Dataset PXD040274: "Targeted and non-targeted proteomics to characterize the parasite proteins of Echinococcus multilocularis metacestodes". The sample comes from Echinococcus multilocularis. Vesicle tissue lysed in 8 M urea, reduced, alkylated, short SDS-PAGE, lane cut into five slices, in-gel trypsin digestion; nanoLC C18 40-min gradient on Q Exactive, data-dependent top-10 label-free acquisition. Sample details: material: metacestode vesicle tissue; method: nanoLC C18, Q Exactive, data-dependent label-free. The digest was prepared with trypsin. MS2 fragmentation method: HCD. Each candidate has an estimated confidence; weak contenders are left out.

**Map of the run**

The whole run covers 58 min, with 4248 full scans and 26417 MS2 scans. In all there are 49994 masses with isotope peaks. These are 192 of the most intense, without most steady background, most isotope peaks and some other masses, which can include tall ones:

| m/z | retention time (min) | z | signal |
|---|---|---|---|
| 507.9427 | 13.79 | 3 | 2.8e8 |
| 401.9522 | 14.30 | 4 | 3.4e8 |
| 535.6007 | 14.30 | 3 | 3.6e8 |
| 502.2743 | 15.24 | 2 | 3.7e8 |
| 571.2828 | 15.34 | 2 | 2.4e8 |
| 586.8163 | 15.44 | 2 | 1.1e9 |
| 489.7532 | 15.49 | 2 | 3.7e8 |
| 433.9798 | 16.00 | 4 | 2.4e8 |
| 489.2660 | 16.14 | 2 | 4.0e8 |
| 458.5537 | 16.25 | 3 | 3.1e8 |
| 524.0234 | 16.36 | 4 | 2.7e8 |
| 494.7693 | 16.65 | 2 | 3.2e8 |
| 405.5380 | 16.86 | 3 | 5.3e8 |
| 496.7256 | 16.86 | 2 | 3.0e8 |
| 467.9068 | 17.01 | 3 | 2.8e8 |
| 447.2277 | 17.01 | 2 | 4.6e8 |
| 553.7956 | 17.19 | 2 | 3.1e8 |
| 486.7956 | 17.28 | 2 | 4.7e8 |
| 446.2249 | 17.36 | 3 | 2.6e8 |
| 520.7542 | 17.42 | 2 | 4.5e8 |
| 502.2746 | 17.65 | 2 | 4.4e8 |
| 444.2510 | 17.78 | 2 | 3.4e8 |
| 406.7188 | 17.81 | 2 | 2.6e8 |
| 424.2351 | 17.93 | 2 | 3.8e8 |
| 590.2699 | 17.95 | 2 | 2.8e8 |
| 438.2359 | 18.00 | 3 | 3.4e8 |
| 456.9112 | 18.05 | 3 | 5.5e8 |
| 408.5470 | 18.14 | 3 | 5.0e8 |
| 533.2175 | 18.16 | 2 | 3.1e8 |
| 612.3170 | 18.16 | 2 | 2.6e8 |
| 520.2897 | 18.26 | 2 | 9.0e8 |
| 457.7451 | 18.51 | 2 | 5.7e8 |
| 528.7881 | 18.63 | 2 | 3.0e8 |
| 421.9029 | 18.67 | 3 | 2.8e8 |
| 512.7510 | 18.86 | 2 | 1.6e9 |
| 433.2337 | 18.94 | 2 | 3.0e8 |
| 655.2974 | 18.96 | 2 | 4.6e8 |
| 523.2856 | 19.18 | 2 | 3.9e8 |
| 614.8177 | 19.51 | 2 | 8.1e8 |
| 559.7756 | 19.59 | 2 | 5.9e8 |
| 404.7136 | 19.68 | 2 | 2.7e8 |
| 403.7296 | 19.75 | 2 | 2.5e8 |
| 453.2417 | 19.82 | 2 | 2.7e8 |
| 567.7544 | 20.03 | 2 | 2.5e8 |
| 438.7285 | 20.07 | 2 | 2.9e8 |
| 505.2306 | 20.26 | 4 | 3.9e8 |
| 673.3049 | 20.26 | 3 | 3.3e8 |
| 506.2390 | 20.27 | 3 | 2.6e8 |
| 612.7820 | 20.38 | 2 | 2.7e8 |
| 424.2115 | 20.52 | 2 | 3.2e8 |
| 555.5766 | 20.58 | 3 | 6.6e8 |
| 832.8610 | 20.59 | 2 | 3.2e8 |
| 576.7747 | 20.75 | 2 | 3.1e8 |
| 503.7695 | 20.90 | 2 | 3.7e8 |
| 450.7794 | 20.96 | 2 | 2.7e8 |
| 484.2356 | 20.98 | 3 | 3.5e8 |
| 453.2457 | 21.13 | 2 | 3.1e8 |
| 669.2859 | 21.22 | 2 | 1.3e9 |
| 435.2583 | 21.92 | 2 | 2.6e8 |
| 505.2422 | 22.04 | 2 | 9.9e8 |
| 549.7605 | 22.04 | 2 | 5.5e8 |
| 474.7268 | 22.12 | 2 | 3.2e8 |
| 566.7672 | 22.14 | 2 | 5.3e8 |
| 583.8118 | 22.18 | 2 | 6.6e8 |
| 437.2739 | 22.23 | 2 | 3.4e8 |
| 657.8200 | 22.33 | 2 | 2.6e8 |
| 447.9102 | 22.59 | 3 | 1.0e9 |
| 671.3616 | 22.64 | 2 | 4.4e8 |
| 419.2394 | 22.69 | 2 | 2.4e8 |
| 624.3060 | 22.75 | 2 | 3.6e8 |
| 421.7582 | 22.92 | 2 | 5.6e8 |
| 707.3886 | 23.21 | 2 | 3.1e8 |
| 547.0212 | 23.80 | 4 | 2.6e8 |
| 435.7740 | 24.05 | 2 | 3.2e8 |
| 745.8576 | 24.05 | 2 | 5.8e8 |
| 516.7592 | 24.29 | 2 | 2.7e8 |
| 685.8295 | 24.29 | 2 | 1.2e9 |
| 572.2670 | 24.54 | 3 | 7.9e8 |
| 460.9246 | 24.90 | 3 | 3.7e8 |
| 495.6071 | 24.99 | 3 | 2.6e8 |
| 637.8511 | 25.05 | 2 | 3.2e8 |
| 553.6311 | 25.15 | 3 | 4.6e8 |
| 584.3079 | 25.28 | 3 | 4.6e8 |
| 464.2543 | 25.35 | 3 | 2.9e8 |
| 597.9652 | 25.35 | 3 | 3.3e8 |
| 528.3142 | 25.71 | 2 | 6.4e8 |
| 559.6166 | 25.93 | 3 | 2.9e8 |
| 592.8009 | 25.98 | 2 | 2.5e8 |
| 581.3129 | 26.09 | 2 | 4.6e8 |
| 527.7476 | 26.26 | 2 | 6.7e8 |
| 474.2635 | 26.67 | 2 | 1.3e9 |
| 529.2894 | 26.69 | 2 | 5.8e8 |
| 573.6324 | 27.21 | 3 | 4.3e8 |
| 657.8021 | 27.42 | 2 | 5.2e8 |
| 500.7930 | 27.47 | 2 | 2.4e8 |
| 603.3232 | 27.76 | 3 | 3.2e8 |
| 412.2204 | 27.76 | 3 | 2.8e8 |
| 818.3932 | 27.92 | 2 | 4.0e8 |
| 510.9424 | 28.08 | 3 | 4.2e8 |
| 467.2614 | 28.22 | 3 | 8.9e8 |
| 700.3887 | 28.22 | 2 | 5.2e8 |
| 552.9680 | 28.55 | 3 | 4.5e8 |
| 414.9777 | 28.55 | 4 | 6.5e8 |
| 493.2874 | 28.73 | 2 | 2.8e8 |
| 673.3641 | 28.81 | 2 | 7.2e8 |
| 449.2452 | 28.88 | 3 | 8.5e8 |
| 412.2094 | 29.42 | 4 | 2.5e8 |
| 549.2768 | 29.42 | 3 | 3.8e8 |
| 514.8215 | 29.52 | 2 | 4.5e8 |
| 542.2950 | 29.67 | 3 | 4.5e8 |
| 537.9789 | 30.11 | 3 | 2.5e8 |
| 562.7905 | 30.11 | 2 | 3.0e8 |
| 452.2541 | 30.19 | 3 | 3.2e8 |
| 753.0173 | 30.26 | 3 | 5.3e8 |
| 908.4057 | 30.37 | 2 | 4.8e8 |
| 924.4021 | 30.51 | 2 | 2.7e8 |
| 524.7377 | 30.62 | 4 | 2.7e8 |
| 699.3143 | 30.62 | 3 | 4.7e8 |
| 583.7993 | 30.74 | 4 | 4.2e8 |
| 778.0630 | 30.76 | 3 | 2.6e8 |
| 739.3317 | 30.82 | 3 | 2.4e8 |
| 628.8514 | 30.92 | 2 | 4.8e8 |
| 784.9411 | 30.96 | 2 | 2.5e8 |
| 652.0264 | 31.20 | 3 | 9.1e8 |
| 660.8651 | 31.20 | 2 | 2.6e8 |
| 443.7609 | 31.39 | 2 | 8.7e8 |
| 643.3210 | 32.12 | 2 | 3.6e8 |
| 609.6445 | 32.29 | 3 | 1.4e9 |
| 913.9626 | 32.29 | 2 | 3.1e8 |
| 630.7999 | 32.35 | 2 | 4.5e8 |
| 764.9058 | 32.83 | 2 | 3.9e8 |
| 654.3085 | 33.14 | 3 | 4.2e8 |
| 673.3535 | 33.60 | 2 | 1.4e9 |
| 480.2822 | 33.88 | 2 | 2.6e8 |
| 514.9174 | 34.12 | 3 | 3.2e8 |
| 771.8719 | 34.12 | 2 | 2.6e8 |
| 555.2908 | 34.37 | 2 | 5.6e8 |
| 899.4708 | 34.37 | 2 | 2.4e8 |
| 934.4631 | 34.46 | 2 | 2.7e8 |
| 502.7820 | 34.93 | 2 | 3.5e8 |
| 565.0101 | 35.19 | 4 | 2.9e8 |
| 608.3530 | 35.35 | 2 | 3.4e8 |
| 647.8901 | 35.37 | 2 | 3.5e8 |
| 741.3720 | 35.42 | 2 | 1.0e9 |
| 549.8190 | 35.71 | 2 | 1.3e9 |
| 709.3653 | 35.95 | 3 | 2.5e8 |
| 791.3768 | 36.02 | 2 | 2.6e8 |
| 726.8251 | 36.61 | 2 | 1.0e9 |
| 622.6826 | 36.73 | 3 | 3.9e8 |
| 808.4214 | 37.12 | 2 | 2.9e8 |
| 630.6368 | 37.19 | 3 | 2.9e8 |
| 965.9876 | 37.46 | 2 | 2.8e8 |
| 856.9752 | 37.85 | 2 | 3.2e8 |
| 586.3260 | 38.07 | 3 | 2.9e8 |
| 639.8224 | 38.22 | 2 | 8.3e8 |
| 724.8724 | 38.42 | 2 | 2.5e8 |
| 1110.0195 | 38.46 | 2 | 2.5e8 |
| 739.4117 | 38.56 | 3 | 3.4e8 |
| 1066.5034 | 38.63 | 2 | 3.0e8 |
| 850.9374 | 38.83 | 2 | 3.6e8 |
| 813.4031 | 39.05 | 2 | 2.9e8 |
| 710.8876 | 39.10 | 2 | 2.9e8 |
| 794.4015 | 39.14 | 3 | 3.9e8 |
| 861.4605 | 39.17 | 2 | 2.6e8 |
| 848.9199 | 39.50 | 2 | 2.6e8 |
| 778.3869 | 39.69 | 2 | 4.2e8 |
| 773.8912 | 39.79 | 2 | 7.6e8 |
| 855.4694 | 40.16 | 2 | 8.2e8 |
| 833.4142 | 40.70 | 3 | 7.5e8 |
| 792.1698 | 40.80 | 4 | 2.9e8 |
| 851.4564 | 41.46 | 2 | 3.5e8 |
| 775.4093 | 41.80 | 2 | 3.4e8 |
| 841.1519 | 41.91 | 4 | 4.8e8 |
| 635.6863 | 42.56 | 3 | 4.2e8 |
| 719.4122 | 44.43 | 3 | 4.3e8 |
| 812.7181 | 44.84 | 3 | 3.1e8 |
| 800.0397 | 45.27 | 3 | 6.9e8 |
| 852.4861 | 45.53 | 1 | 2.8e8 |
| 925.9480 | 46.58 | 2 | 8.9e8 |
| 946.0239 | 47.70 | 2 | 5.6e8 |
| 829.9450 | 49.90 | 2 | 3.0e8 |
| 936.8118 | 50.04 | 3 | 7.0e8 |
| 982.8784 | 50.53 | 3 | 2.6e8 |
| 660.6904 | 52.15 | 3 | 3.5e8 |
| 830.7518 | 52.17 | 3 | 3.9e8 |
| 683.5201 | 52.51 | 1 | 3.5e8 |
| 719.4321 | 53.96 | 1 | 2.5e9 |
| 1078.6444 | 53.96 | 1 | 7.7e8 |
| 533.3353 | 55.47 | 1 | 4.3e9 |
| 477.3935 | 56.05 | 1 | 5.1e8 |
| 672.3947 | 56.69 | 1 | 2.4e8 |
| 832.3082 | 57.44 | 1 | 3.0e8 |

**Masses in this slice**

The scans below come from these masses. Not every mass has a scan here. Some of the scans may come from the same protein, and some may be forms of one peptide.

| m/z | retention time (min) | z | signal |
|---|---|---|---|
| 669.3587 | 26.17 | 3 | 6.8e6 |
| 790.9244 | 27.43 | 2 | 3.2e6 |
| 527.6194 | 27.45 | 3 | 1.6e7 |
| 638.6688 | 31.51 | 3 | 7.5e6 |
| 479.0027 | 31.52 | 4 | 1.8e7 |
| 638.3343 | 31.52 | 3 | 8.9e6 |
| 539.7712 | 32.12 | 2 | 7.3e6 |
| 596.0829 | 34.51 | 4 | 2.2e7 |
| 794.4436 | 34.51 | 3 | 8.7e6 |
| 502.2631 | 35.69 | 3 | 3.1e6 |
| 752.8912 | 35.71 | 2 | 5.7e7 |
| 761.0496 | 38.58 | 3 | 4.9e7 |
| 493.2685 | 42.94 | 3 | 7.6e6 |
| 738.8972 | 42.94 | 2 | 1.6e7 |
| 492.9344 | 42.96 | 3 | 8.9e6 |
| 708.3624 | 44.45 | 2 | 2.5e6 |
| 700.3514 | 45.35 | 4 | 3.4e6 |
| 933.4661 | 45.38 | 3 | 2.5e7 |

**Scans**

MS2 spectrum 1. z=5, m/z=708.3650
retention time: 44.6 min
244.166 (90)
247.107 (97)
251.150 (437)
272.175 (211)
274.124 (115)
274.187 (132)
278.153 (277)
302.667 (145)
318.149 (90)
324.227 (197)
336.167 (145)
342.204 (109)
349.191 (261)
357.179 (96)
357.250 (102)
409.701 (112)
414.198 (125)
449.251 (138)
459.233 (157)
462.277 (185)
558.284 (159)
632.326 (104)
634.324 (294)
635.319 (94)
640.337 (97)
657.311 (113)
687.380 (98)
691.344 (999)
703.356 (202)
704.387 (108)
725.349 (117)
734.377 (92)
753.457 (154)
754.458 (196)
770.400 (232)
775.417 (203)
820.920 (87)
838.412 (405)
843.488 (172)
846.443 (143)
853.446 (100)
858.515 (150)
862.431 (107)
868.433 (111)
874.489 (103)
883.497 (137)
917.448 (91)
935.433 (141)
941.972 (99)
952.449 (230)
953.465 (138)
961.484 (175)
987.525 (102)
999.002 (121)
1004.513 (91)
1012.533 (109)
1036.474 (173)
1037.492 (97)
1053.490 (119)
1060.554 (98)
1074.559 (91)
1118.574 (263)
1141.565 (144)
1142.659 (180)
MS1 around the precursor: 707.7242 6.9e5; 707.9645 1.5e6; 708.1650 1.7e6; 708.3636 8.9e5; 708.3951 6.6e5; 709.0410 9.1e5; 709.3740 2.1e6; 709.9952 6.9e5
Rank 1: TPHLPFHEGVFSSNKPLLIGFYTNFGGDIAMK isolated at M+3 (0.85)
Ion assignments: 691.344 y7; 838.412 y8; 634.324 y6; 278.153 y2; 349.191 y3; 952.449 y9; 324.227 internal-PLL; 462.277 y4; 1036.474 y10-NH3; 558.284 b10 2+; 336.167 b3; 935.433 y9-NH3; 449.251 b4; 1053.490 y10; 357.179 internal-GDIA

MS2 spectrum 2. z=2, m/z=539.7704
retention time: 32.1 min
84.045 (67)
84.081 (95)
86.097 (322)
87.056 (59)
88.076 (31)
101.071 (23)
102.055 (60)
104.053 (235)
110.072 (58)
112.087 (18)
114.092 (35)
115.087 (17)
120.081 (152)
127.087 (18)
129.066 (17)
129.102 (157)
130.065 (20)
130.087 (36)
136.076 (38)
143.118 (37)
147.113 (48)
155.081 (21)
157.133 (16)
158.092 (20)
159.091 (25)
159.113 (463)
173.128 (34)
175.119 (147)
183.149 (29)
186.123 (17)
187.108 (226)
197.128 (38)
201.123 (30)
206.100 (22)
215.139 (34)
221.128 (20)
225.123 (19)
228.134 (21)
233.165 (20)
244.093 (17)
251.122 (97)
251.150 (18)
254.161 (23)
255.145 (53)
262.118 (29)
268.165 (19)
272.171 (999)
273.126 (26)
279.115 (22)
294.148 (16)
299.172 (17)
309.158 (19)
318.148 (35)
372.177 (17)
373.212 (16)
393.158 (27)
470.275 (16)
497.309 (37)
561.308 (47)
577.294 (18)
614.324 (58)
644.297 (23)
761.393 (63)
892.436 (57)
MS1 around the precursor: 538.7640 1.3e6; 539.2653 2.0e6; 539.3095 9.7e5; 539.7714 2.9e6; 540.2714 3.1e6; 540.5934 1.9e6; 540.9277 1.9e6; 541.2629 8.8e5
Rank 1: SVMFNLDPR (0.98)
Ion assignments: 272.171 y2; 159.113 a2; 86.097 imm L/I; 104.053 imm M; 187.108 b2; 120.081 imm F; 175.119 y1; 251.122 internal-MF-CO; 761.393 y6; 87.056 imm N; 614.324 y5; 892.436 y7; 255.145 y2-NH3; 318.148 b3; 262.118 internal-FN; 393.158 internal-MFN; 254.161 y2-H2O; 279.115 internal-MF; 228.134 internal-NL; 158.092 y1-NH3; 112.087 imm R-NH3

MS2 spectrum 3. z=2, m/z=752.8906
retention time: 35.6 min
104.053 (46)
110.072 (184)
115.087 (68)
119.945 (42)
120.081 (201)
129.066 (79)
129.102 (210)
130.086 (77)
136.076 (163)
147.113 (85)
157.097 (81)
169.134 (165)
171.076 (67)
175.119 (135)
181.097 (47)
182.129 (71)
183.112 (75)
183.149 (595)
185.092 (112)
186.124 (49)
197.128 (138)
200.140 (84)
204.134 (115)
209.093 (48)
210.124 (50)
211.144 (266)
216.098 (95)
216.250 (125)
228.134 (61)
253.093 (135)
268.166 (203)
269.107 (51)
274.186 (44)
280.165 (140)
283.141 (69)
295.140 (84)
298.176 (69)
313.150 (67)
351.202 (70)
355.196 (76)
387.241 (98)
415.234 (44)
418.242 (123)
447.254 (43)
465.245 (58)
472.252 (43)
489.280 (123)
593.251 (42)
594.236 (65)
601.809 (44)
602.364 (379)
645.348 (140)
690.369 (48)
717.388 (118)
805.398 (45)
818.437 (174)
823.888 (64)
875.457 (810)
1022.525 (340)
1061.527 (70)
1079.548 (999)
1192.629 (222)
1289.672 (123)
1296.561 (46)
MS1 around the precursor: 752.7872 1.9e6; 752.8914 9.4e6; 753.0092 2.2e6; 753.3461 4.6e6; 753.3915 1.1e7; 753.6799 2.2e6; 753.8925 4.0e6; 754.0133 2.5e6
Rank 1: GASPLGFGTDLAGSVR (0.99)
Ion assignments: 1079.548 y11; 875.457 y9; 183.149 internal-PL-CO; 602.364 y6; 1022.525 y10; 211.144 internal-PL; 1192.629 y12; 268.166 internal-PLG; 120.081 imm F; 818.437 y8; 645.348 y13 2+; 280.165 internal-SPL-H2O; 175.119 y1; 489.280 y5; 418.242 y4; 1289.672 y13; 717.388 y7; 185.092 internal-SP; 216.098 b3; 295.140 b4-H2O; 157.097 internal-SP-CO; 129.066 b2; 355.196 internal-SPLG; 1061.527 y11-H2O; 298.176 internal-SPL; 313.150 b4; 465.245 b6-H2O; 415.234 internal-PLGF; 274.186 y2; 472.252 y5-NH3

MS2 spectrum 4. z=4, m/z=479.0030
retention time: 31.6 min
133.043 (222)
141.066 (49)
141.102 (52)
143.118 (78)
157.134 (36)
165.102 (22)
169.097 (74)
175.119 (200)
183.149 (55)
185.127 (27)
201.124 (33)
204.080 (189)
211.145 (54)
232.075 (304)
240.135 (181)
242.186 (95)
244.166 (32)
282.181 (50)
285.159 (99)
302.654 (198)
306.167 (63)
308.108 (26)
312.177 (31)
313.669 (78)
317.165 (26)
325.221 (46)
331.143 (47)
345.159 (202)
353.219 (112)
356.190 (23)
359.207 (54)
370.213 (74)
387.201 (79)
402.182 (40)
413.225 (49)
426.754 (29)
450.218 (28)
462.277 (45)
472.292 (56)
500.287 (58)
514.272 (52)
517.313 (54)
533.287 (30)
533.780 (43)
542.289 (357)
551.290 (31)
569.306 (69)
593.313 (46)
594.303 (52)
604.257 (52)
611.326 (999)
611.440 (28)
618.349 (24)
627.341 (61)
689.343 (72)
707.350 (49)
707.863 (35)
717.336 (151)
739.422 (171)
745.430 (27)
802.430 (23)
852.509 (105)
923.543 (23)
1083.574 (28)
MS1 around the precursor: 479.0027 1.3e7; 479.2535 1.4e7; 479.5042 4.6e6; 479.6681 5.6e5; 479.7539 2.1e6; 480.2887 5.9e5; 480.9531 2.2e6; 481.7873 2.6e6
Rank 1: LPAAFC(+57.02)GIC(+57.02)ALKPTTHR (0.99)
Ion assignments: 611.326 y5; 542.289 y9 2+; 232.075 internal-C(+57.02)A; 133.043 imm C(cam); 345.159 internal-IC(+57.02)A; 175.119 y1; 204.080 internal-C(+57.02)A-CO; 240.135 internal-PAA; 739.422 y6; 717.336 b7; 353.219 b4; 852.509 y7; 242.186 internal-LK; 387.201 internal-PAAF; 169.097 internal-PA; 370.213 y6 2+; 689.343 a7; 306.167 y5 2+; 627.341 y11 2+; 500.287 b5; 472.292 a5; 183.149 a2; 211.145 b2; 514.272 y4; 604.257 internal-PAAFC(+57.02)G; 141.102 internal-PA-CO; 594.303 y5-NH3; 282.181 b3; 413.225 y3; 707.350 y12 2+; 331.143 internal-C(+57.02)GI; 593.313 y5-H2O; 325.221 a4; 462.277 y8 2+; 533.780 y9-NH3 2+; 402.182 internal-GIC(+57.02)A; 157.134 internal-AL-CO; 312.177 y2; 533.287 y9-H2O 2+; 426.754 y7 2+; 1083.574 y9; 185.127 internal-AL; 308.108 internal-FC(+57.02); 923.543 y8

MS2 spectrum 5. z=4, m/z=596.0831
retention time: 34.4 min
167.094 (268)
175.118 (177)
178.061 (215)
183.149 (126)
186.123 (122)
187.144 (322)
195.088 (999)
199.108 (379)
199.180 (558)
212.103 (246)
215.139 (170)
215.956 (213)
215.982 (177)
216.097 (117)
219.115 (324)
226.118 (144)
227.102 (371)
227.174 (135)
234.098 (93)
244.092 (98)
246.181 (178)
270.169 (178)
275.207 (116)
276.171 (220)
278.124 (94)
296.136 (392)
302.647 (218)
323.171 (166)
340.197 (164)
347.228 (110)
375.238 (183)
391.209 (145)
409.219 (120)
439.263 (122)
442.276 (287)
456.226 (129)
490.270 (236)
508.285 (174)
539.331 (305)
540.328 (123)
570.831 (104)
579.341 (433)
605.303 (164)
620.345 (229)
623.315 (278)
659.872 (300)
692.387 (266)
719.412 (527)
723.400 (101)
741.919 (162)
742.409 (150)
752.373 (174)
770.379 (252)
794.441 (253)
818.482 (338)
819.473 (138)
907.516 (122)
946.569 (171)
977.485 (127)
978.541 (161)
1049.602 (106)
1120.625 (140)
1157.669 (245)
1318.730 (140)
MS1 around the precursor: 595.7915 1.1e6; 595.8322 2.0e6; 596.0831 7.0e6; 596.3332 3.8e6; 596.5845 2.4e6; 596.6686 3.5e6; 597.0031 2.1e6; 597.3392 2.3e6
Rank 1: GHTLVDFKVPEPNKVVC(+57.02)LTVK isolated at M+1 (0.99)
Ion assignments: 195.088 b2; 719.412 y6; 579.341 y10 2+; 296.136 b3; 199.108 internal-PE-CO; 227.102 internal-PE; 818.482 y7; 187.144 internal-TL-CO; 623.315 b6; 167.094 a2; 692.387 y12 2+; 770.379 b7; 212.103 internal-PN; 1157.669 y10; 490.270 b5-H2O; 620.345 y5; 276.171 internal-FK; 375.238 internal-FKV; 246.181 y2; 508.285 b5; 752.373 b7-H2O; 946.569 y8; 215.139 internal-TL; 605.303 b6-H2O; 340.197 internal-PNK; 741.919 y13 2+; 391.209 b4-H2O; 439.263 internal-PNKV; 409.219 b4; 347.228 y3; 570.831 y10-NH3 2+; 278.124 b3-H2O

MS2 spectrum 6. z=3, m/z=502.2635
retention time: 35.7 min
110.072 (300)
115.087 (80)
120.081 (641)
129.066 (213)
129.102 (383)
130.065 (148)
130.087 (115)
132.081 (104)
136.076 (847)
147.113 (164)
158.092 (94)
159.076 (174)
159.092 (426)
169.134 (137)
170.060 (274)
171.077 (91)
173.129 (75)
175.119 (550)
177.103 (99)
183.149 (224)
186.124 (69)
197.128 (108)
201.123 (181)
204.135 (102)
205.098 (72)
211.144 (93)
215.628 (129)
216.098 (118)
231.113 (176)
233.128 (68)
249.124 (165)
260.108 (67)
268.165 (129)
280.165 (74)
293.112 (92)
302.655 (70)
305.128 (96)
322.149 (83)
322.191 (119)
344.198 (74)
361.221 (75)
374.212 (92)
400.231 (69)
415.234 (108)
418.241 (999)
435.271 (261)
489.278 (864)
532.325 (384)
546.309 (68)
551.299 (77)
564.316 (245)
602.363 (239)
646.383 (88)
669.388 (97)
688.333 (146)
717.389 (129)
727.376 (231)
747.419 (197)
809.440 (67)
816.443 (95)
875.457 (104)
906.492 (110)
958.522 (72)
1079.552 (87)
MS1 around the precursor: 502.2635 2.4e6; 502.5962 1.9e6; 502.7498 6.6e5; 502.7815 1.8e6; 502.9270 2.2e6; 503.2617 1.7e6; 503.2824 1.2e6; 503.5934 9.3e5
The same neutral mass as scan 3, at another charge and at about the same time. Recurring here: scan 3's b3, y1, y4, y5, y6, y7, y9 and y11.
Rank 1: GASPLGFGTDLAGSVR (0.99)
Ion assignments: 418.241 y4; 489.278 y5; 120.081 imm F; 175.119 y1; 602.363 y6; 129.066 b2; 268.165 internal-PLG; 717.389 y7; 216.098 b3; 415.234 internal-PLGF; 875.457 y9; 158.092 y1-NH3; 1079.552 y11; 361.221 y3; 400.231 y4-H2O
Further peaks fit a co-eluting peptide: WYQAAAFHPFLR, charge 3, m/z 502.93; its peaks: 435.271 y3; 532.325 y4; 669.388 y5; 958.522 y8

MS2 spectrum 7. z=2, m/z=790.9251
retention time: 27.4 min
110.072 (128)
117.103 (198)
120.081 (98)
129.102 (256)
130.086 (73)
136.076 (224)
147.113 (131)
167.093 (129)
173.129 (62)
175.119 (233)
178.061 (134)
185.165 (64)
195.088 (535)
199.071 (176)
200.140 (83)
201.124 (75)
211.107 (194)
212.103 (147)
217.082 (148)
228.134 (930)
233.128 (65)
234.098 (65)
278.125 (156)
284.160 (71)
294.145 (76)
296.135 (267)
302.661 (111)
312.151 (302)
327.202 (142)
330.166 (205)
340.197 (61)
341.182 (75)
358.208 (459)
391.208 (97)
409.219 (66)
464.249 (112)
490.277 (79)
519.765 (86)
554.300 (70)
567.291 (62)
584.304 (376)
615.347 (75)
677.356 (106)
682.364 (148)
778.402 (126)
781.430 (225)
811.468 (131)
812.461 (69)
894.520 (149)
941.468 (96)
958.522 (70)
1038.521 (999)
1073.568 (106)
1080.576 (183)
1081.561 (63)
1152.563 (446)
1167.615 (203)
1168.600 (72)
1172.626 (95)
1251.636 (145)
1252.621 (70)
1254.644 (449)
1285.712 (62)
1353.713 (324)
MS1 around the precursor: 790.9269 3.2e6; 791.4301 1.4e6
Rank 1: GHTLVDFKVPEPNK (0.99)
Ion assignments: 195.088 b2; 358.208 y3; 584.304 y5; 296.135 b3; 129.102 y1-H2O; 278.125 b3-H2O; 147.113 y1; 811.468 y7; 167.093 a2; 110.072 imm H; 1073.568 y9; 120.081 imm F; 391.208 b4-H2O; 1172.626 y10; 490.277 b5-H2O; 341.182 y3-NH3; 130.086 y1-NH3; 409.219 b4; 1285.712 y11; 340.197 y3-H2O
Further peaks fit a co-eluting peptide: ESIVNPYTNVTTSR, charge 2, m/z 790.90; its peaks: 175.119 y1; 217.082 b2; 330.166 b3; 464.249 y4; 677.356 y6; 778.402 y7; 941.468 y8; 1038.521 y9; 1152.563 y10; 1251.636 y11

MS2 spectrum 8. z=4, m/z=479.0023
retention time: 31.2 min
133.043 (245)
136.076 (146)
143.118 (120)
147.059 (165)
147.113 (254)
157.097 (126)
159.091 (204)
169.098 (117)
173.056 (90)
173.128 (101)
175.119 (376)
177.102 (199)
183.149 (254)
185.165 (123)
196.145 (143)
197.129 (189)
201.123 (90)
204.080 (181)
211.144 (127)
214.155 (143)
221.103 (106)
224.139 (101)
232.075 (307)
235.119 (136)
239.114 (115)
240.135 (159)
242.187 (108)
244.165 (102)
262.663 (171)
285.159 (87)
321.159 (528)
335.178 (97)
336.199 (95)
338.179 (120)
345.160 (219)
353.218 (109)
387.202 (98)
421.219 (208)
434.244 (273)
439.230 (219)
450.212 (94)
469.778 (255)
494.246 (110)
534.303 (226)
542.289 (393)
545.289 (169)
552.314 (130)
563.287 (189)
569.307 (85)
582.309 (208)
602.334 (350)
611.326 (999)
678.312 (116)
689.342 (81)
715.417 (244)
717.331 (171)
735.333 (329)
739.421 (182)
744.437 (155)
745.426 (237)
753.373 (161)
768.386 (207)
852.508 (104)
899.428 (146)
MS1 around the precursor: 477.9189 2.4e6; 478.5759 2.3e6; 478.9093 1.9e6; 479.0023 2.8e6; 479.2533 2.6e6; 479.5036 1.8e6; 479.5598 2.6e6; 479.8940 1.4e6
The same precursor as scan 4 and at about the same time. The peaks in common include scan 4's b2, b4, b7, y1, y5, y6, y7 and y9 2+.
Rank 1: LPAAFC(+57.02)GIC(+57.02)ALKPTTHR (0.99)
Ion assignments: 611.326 y5; 542.289 y9 2+; 175.119 y1; 183.149 a2; 133.043 imm C(cam); 345.160 internal-IC(+57.02)A; 739.421 y6; 717.331 b7; 240.135 internal-PAA; 211.144 b2; 353.218 b4; 852.508 y7; 387.202 internal-PAAF; 689.342 a7

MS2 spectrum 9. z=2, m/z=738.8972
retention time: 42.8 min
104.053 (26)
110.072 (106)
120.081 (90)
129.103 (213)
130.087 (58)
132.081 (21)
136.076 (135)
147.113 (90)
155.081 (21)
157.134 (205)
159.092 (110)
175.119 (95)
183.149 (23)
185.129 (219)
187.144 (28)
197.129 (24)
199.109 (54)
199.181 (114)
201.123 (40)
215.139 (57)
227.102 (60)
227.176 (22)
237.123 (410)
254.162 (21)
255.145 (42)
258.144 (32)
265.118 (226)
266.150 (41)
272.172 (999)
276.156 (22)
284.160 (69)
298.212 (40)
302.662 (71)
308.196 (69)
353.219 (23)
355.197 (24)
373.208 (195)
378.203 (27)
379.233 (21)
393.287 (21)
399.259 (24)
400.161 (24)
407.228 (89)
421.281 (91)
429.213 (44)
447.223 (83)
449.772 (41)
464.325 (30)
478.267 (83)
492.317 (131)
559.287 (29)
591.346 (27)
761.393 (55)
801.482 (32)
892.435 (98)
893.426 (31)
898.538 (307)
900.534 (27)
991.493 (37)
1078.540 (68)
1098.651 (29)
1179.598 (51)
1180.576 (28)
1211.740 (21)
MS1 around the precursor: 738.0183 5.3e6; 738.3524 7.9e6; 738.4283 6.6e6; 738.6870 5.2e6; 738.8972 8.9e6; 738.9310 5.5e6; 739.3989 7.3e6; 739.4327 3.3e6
Against scan 2, the neutral mass is about 398.25 Da heavier. The peaks in common include that scan's y1, y2, y6 and y7.
Rank 1: AILTSVMFNLDPR (0.99)
Ion assignments: 272.172 y2; 185.129 b2; 157.134 a2; 892.435 y7; 175.119 y1; 120.081 imm F; 1078.540 y9; 761.393 y6; 255.145 y2-NH3; 298.212 b3; 991.493 y8; 104.053 imm M; 399.259 b4; 254.162 y2-H2O
Further peaks fit a co-eluting peptide: TYLSLPPIIAPYK, charge 2, m/z 738.43; its peaks: 147.113 y1; 265.118 b2; 378.203 b3; 407.228 y3; 478.267 y4; 591.346 y5; 801.482 y7; 898.538 y8; 1098.651 y10; 1211.740 y11

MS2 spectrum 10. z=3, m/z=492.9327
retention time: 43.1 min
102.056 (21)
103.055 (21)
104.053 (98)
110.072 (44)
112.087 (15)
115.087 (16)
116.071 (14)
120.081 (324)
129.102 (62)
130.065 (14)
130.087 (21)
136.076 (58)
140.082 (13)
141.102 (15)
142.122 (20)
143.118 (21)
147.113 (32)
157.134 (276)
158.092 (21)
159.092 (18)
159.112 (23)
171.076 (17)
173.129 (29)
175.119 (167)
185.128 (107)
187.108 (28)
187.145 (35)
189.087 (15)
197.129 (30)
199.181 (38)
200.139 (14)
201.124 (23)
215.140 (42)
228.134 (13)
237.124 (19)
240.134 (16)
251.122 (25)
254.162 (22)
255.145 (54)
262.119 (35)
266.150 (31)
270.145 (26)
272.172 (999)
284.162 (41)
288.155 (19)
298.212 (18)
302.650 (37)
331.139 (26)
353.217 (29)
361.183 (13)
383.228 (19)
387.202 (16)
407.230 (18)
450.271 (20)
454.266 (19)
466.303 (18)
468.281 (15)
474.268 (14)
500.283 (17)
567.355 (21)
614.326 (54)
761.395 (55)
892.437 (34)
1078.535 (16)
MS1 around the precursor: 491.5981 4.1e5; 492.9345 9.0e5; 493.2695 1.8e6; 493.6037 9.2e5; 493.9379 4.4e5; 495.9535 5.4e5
Same neutral mass as scan 9, at another charge and at about the same time. Shared peaks include scan 9's b2, b3, y1, y2, y6, y7 and y9.
Rank 1: AILTSVMFNLDPR (0.99)
Ion assignments: 272.172 y2; 120.081 imm F; 157.134 a2; 175.119 y1; 185.128 b2; 104.053 imm M; 761.395 y6; 255.145 y2-NH3; 614.326 y5; 215.140 internal-LT; 187.145 internal-LT-CO; 262.119 internal-FN; 892.437 y7; 197.129 internal-LT-H2O; 187.108 internal-SV; 270.145 internal-TSV-H2O; 159.112 internal-SV-CO; 254.162 y2-H2O; 158.092 y1-NH3; 567.355 b6-H2O; 288.155 internal-TSV; 298.212 b3; 500.283 y4; 171.076 internal-TS-H2O; 1078.535 y9; 387.202 y3; 189.087 internal-TS; 468.281 b5-H2O; 112.087 imm R-NH3; 200.139 internal-NL-CO; 228.134 internal-NL

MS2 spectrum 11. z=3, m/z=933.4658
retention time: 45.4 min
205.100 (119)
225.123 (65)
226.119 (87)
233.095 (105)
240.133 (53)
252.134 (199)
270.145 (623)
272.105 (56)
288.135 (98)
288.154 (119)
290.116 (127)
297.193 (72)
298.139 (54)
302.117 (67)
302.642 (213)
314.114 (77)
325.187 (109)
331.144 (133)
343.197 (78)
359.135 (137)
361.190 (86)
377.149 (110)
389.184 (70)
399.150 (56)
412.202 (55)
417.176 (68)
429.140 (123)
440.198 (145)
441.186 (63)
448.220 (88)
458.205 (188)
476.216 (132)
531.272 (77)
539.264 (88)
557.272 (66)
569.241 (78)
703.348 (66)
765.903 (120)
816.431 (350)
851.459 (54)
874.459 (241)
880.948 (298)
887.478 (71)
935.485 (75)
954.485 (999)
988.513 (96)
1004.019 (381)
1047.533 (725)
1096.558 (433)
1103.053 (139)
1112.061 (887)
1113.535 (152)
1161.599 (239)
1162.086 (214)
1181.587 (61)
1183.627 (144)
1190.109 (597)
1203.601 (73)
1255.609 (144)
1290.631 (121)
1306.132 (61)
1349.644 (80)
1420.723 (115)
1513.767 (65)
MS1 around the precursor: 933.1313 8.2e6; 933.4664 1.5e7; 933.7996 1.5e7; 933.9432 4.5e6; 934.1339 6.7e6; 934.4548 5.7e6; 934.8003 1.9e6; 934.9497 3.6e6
Rank 1: VSTMGVESVFETGC(+57.02)IGLRPVFGPMAR isolated at M+1 (0.99)
Ion assignments: 954.485 y17 2+; 1112.061 y20 2+; 1047.533 y19 2+; 270.145 b3-H2O; 1190.109 y22 2+; 1004.019 y18 2+; 816.431 y15 2+; 880.948 y16 2+; 874.459 y8; 1161.599 y21 2+; 458.205 b5-H2O; 1183.627 y11-NH3; 1255.609 y23 2+; 1103.053 y20-H2O 2+; 331.144 internal-GC(+57.02)I; 476.216 b5; 290.116 internal-TMG; 765.903 y14 2+; 288.154 b3; 205.100 internal-TM-CO; 377.149 internal-STMG; 233.095 internal-TM; 288.135 internal-MGV; 448.220 a5; 1349.644 y25 2+; 531.272 y5; 389.184 internal-TMGV; 417.176 internal-MGVE; 557.272 b6-H2O; 1513.767 y14-NH3; 1181.587 y22-NH3 2+; 1306.132 y24 2+; 272.105 internal-TMG-H2O

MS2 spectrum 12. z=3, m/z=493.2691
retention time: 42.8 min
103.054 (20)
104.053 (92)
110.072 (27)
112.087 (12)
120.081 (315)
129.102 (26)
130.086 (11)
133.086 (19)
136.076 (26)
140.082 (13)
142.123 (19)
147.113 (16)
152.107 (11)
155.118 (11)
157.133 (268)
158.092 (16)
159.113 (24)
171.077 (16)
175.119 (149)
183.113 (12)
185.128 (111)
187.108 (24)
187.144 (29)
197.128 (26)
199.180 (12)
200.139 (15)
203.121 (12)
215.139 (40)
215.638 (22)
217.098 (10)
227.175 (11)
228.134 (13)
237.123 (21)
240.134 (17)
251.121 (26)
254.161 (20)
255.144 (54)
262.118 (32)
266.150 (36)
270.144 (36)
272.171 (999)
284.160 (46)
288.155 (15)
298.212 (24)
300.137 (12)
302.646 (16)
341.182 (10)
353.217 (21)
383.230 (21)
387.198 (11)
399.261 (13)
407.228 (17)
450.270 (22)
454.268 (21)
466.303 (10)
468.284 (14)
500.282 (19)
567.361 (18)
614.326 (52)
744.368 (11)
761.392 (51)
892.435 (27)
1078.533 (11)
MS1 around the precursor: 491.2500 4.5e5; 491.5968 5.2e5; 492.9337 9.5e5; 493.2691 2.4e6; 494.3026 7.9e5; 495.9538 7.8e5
Rank 1: AILTSVMFNLDPR isolated at M+1 (0.99)
Ion assignments: 272.171 y2; 120.081 imm F; 157.133 a2; 175.119 y1; 185.128 b2; 104.053 imm M; 255.144 y2-NH3; 614.326 y5; 761.392 y6; 215.139 internal-LT; 270.144 internal-TSV-H2O; 262.118 internal-FN; 187.144 internal-LT-CO; 892.435 y7; 197.128 internal-LT-H2O; 159.113 internal-SV-CO; 298.212 b3; 187.108 internal-SV; 254.161 y2-H2O; 500.282 y4; 158.092 y1-NH3; 200.139 internal-NL-CO; 288.155 internal-TSV; 468.284 b5-H2O; 228.134 internal-NL; 399.261 b4; 112.087 imm R-NH3; 199.180 internal-IL-CO; 744.368 y6-NH3; 387.198 y3; 1078.533 y9; 227.175 internal-IL

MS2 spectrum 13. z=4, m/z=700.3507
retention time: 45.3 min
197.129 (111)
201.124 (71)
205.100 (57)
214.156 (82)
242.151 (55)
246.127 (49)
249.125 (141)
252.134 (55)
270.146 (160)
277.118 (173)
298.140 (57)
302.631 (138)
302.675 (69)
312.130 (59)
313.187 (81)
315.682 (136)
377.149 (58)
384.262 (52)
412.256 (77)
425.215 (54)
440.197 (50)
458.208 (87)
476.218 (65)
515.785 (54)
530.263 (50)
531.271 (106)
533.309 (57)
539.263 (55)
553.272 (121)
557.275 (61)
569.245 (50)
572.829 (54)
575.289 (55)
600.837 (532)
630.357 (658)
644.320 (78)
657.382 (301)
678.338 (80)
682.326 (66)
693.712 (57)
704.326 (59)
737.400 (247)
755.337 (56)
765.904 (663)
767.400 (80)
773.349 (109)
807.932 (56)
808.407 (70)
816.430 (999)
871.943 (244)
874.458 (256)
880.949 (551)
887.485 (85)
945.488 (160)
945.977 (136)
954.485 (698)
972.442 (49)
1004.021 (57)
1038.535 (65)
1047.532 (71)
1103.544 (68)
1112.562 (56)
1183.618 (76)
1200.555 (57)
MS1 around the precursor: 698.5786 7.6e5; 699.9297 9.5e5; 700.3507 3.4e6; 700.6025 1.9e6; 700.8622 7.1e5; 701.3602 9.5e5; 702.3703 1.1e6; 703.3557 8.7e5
Rank 1: VSTMGVESVFETGC(+57.02)IGLRPVFGPMAR isolated at M+1 (0.99)
Ion assignments: 816.430 y15 2+; 954.485 y17 2+; 765.904 y14 2+; 880.949 y16 2+; 600.837 y11 2+; 657.382 y12 2+; 874.458 y8; 737.400 y13 2+; 871.943 y16-H2O 2+; 277.118 internal-FE; 270.146 b3-H2O; 945.488 y17-H2O 2+; 249.125 internal-FE-CO; 945.977 y17-NH3 2+; 197.129 internal-PV; 773.349 b8-H2O; 531.271 y5; 458.208 b5-H2O; 678.338 y6; 1047.532 y19 2+; 1103.544 y20-NH3 2+; 1038.535 y19-H2O 2+; 476.218 b5; 557.275 b6-H2O; 704.326 b7; 377.149 internal-STMG; 1004.021 y18 2+; 575.289 b6; 515.785 y9 2+

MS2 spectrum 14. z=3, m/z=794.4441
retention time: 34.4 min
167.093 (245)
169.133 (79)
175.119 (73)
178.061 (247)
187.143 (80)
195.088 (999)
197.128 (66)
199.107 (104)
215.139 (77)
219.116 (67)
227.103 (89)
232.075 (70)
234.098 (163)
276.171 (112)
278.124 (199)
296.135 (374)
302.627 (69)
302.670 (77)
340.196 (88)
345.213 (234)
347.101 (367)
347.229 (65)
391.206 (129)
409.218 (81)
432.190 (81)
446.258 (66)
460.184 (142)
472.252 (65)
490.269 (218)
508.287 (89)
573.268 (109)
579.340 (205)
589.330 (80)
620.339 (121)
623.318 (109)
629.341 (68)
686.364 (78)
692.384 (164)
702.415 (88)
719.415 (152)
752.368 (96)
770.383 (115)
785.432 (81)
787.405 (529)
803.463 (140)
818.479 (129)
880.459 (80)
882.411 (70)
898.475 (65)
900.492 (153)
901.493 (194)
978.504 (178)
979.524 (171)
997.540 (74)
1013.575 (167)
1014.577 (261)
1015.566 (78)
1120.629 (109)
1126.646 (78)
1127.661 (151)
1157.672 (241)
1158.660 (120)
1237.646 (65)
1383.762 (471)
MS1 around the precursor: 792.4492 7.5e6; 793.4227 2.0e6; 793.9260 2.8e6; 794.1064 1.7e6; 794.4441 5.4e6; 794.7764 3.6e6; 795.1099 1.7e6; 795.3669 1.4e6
Rank 1: GHTLVDFKVPEPNKVVC(+57.02)LTVK isolated at M+1 (0.99)
Ion assignments: 195.088 b2; 1383.762 y12; 296.135 b3; 167.093 a2; 1157.672 y10; 490.269 internal-VDFK; 579.340 y10 2+; 278.124 b3-H2O; 979.524 b9-H2O; 692.384 y12 2+; 719.415 y6; 818.479 y7; 391.206 b4-H2O; 620.339 y5; 770.383 b7; 276.171 internal-FK; 623.318 b6; 199.107 internal-PE-CO; 752.368 b7-H2O; 508.287 b5; 227.103 internal-PE; 340.196 internal-PNK; 409.218 b4; 187.143 internal-TL-CO; 880.459 b8-H2O; 169.133 internal-VP-CO; 215.139 internal-TL; 997.540 b9; 197.128 internal-VP; 898.475 b8; 347.229 y3

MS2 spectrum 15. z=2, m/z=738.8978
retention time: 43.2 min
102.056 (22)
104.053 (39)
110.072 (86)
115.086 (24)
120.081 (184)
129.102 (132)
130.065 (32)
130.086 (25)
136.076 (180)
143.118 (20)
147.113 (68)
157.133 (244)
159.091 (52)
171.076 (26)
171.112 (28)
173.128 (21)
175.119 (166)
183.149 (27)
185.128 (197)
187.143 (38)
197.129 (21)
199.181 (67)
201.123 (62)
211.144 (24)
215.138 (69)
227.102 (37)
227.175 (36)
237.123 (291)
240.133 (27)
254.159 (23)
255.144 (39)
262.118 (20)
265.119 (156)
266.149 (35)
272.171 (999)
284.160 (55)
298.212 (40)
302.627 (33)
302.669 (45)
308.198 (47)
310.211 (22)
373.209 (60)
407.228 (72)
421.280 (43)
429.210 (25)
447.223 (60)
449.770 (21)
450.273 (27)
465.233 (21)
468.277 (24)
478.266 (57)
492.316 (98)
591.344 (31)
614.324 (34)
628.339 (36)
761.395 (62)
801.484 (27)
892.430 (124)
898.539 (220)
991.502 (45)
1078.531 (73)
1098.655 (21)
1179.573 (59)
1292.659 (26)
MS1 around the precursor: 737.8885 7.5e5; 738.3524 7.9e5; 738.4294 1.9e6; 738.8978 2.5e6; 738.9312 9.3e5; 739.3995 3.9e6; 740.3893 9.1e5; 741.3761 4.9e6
Same precursor as scan 9 and at about the same time. Recurring here: that scan's b2, b3, y1, y2, y6, y7, y8 and y9.
Rank 1: AILTSVMFNLDPR (0.99)
Ion assignments: 272.171 y2; 157.133 a2; 185.128 b2; 120.081 imm F; 175.119 y1; 892.430 y7; 1078.531 y9; 215.138 internal-LT; 199.181 internal-IL-CO; 761.395 y6; 1179.573 y10; 991.502 y8; 298.212 b3; 255.144 y2-NH3; 104.053 imm M; 187.143 internal-LT-CO; 227.175 internal-IL; 614.324 y5; 1292.659 y11; 468.277 b5-H2O; 254.159 y2-H2O; 197.129 internal-LT-H2O; 262.118 internal-FN
Further peaks fit a co-eluting peptide: TYLSLPPIIAPYK, charge 2, m/z 738.43; its peaks: 147.113 y1; 265.119 b2; 407.228 y3; 465.233 b4; 478.266 y4; 591.344 y5; 801.484 y7; 898.539 y8; 1098.655 y10

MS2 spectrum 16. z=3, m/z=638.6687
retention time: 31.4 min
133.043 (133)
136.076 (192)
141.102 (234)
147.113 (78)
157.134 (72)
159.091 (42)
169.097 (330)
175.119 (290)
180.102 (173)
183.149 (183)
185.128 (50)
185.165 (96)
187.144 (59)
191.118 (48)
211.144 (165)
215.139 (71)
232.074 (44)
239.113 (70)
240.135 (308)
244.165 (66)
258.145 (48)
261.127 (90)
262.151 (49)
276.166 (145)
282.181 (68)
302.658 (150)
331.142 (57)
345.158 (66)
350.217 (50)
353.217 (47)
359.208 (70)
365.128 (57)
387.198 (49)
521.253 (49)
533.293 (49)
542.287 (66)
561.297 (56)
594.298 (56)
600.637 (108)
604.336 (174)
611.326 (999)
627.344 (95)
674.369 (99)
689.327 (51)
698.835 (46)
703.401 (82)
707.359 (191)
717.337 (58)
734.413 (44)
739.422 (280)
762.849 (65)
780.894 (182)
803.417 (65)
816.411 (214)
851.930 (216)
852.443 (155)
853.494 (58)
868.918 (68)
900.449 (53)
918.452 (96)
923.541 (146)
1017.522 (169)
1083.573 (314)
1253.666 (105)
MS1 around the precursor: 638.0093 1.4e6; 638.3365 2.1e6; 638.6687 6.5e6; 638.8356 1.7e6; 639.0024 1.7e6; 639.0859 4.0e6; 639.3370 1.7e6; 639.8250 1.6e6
Rank 1: LPAAFC(+57.02)GIC(+57.02)ALKPTTHR isolated at M+1 (0.99)
Ion assignments: 611.326 y5; 169.097 internal-PA; 1083.573 y9; 240.135 internal-PAA; 175.119 y1; 739.422 y6; 141.102 internal-PA-CO; 851.930 y15 2+; 816.411 y14 2+; 707.359 y12 2+; 183.149 a2; 780.894 y13 2+; 211.144 b2; 923.541 y8; 133.043 imm C(cam); 600.637 y16 3+; 1253.666 y11; 627.344 y11 2+; 157.134 internal-AL-CO; 239.113 internal-TH; 282.181 b3; 542.287 y9 2+; 345.158 internal-IC(+57.02)A; 717.337 b7; 331.142 internal-C(+57.02)GI; 365.128 internal-FC(+57.02)G; 594.298 y5-NH3; 900.449 y16 2+; 185.128 internal-AL; 353.217 b4; 232.074 internal-C(+57.02)A

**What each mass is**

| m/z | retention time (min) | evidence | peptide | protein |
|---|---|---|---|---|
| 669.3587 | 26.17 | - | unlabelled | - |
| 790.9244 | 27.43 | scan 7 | GHTLVDFKVPEPNK | Fatty acid amide hydrolase 1 (A0A068YC55) |
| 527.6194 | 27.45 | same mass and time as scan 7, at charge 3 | GHTLVDFKVPEPNK | Fatty acid amide hydrolase 1 (A0A068YC55) |
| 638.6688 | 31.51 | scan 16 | LPAAFC(+57.02)GIC(+57.02)ALKPTTHR isolated at M+1 | Fatty acid amide hydrolase 1 (A0A068YC55) |
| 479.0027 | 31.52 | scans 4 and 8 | LPAAFC(+57.02)GIC(+57.02)ALKPTTHR | Fatty acid amide hydrolase 1 (A0A068YC55) |
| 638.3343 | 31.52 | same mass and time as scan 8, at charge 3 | LPAAFC(+57.02)GIC(+57.02)ALKPTTHR | Fatty acid amide hydrolase 1 (A0A068YC55) |
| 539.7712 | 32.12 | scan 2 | SVMFNLDPR | Fatty acid amide hydrolase 1 (A0A068YC55) |
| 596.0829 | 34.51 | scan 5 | GHTLVDFKVPEPNKVVC(+57.02)LTVK isolated at M+1 | Fatty acid amide hydrolase 1 (A0A068YC55) |
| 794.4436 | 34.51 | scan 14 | GHTLVDFKVPEPNKVVC(+57.02)LTVK isolated at M+1 | Fatty acid amide hydrolase 1 (A0A068YC55) |
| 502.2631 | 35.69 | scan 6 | GASPLGFGTDLAGSVR | Fatty acid amide hydrolase 1 (A0A068YC55) |
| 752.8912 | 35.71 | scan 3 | GASPLGFGTDLAGSVR | Fatty acid amide hydrolase 1 (A0A068YC55) |
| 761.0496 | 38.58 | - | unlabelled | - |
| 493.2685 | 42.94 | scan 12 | AILTSVMFNLDPR isolated at M+1 | Fatty acid amide hydrolase 1 (A0A068YC55) |
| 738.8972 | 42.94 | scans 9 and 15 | AILTSVMFNLDPR | Fatty acid amide hydrolase 1 (A0A068YC55) |
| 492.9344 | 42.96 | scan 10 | AILTSVMFNLDPR | Fatty acid amide hydrolase 1 (A0A068YC55) |
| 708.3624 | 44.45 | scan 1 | TPHLPFHEGVFSSNKPLLIGFYTNFGGDIAMK isolated at M+3 | Fatty acid amide hydrolase 1 (A0A068YC55) |
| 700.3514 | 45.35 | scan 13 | VSTMGVESVFETGC(+57.02)IGLRPVFGPMAR isolated at M+1 | Fatty acid amide hydrolase 1 (A0A068YC55) |
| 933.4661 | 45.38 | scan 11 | VSTMGVESVFETGC(+57.02)IGLRPVFGPMAR isolated at M+1 | Fatty acid amide hydrolase 1 (A0A068YC55) |

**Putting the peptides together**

- Scans 1, 2, 3, 4, 5, 6, 7, 8, 9, 10, 11, 12, 13, 14, 15 and 16: 8 peptides of Fatty acid amide hydrolase 1 (EmuJ_000743700, A0A068YC55). These scans cover residues 236-294, 305-349 and 369-389 of its 593 residues.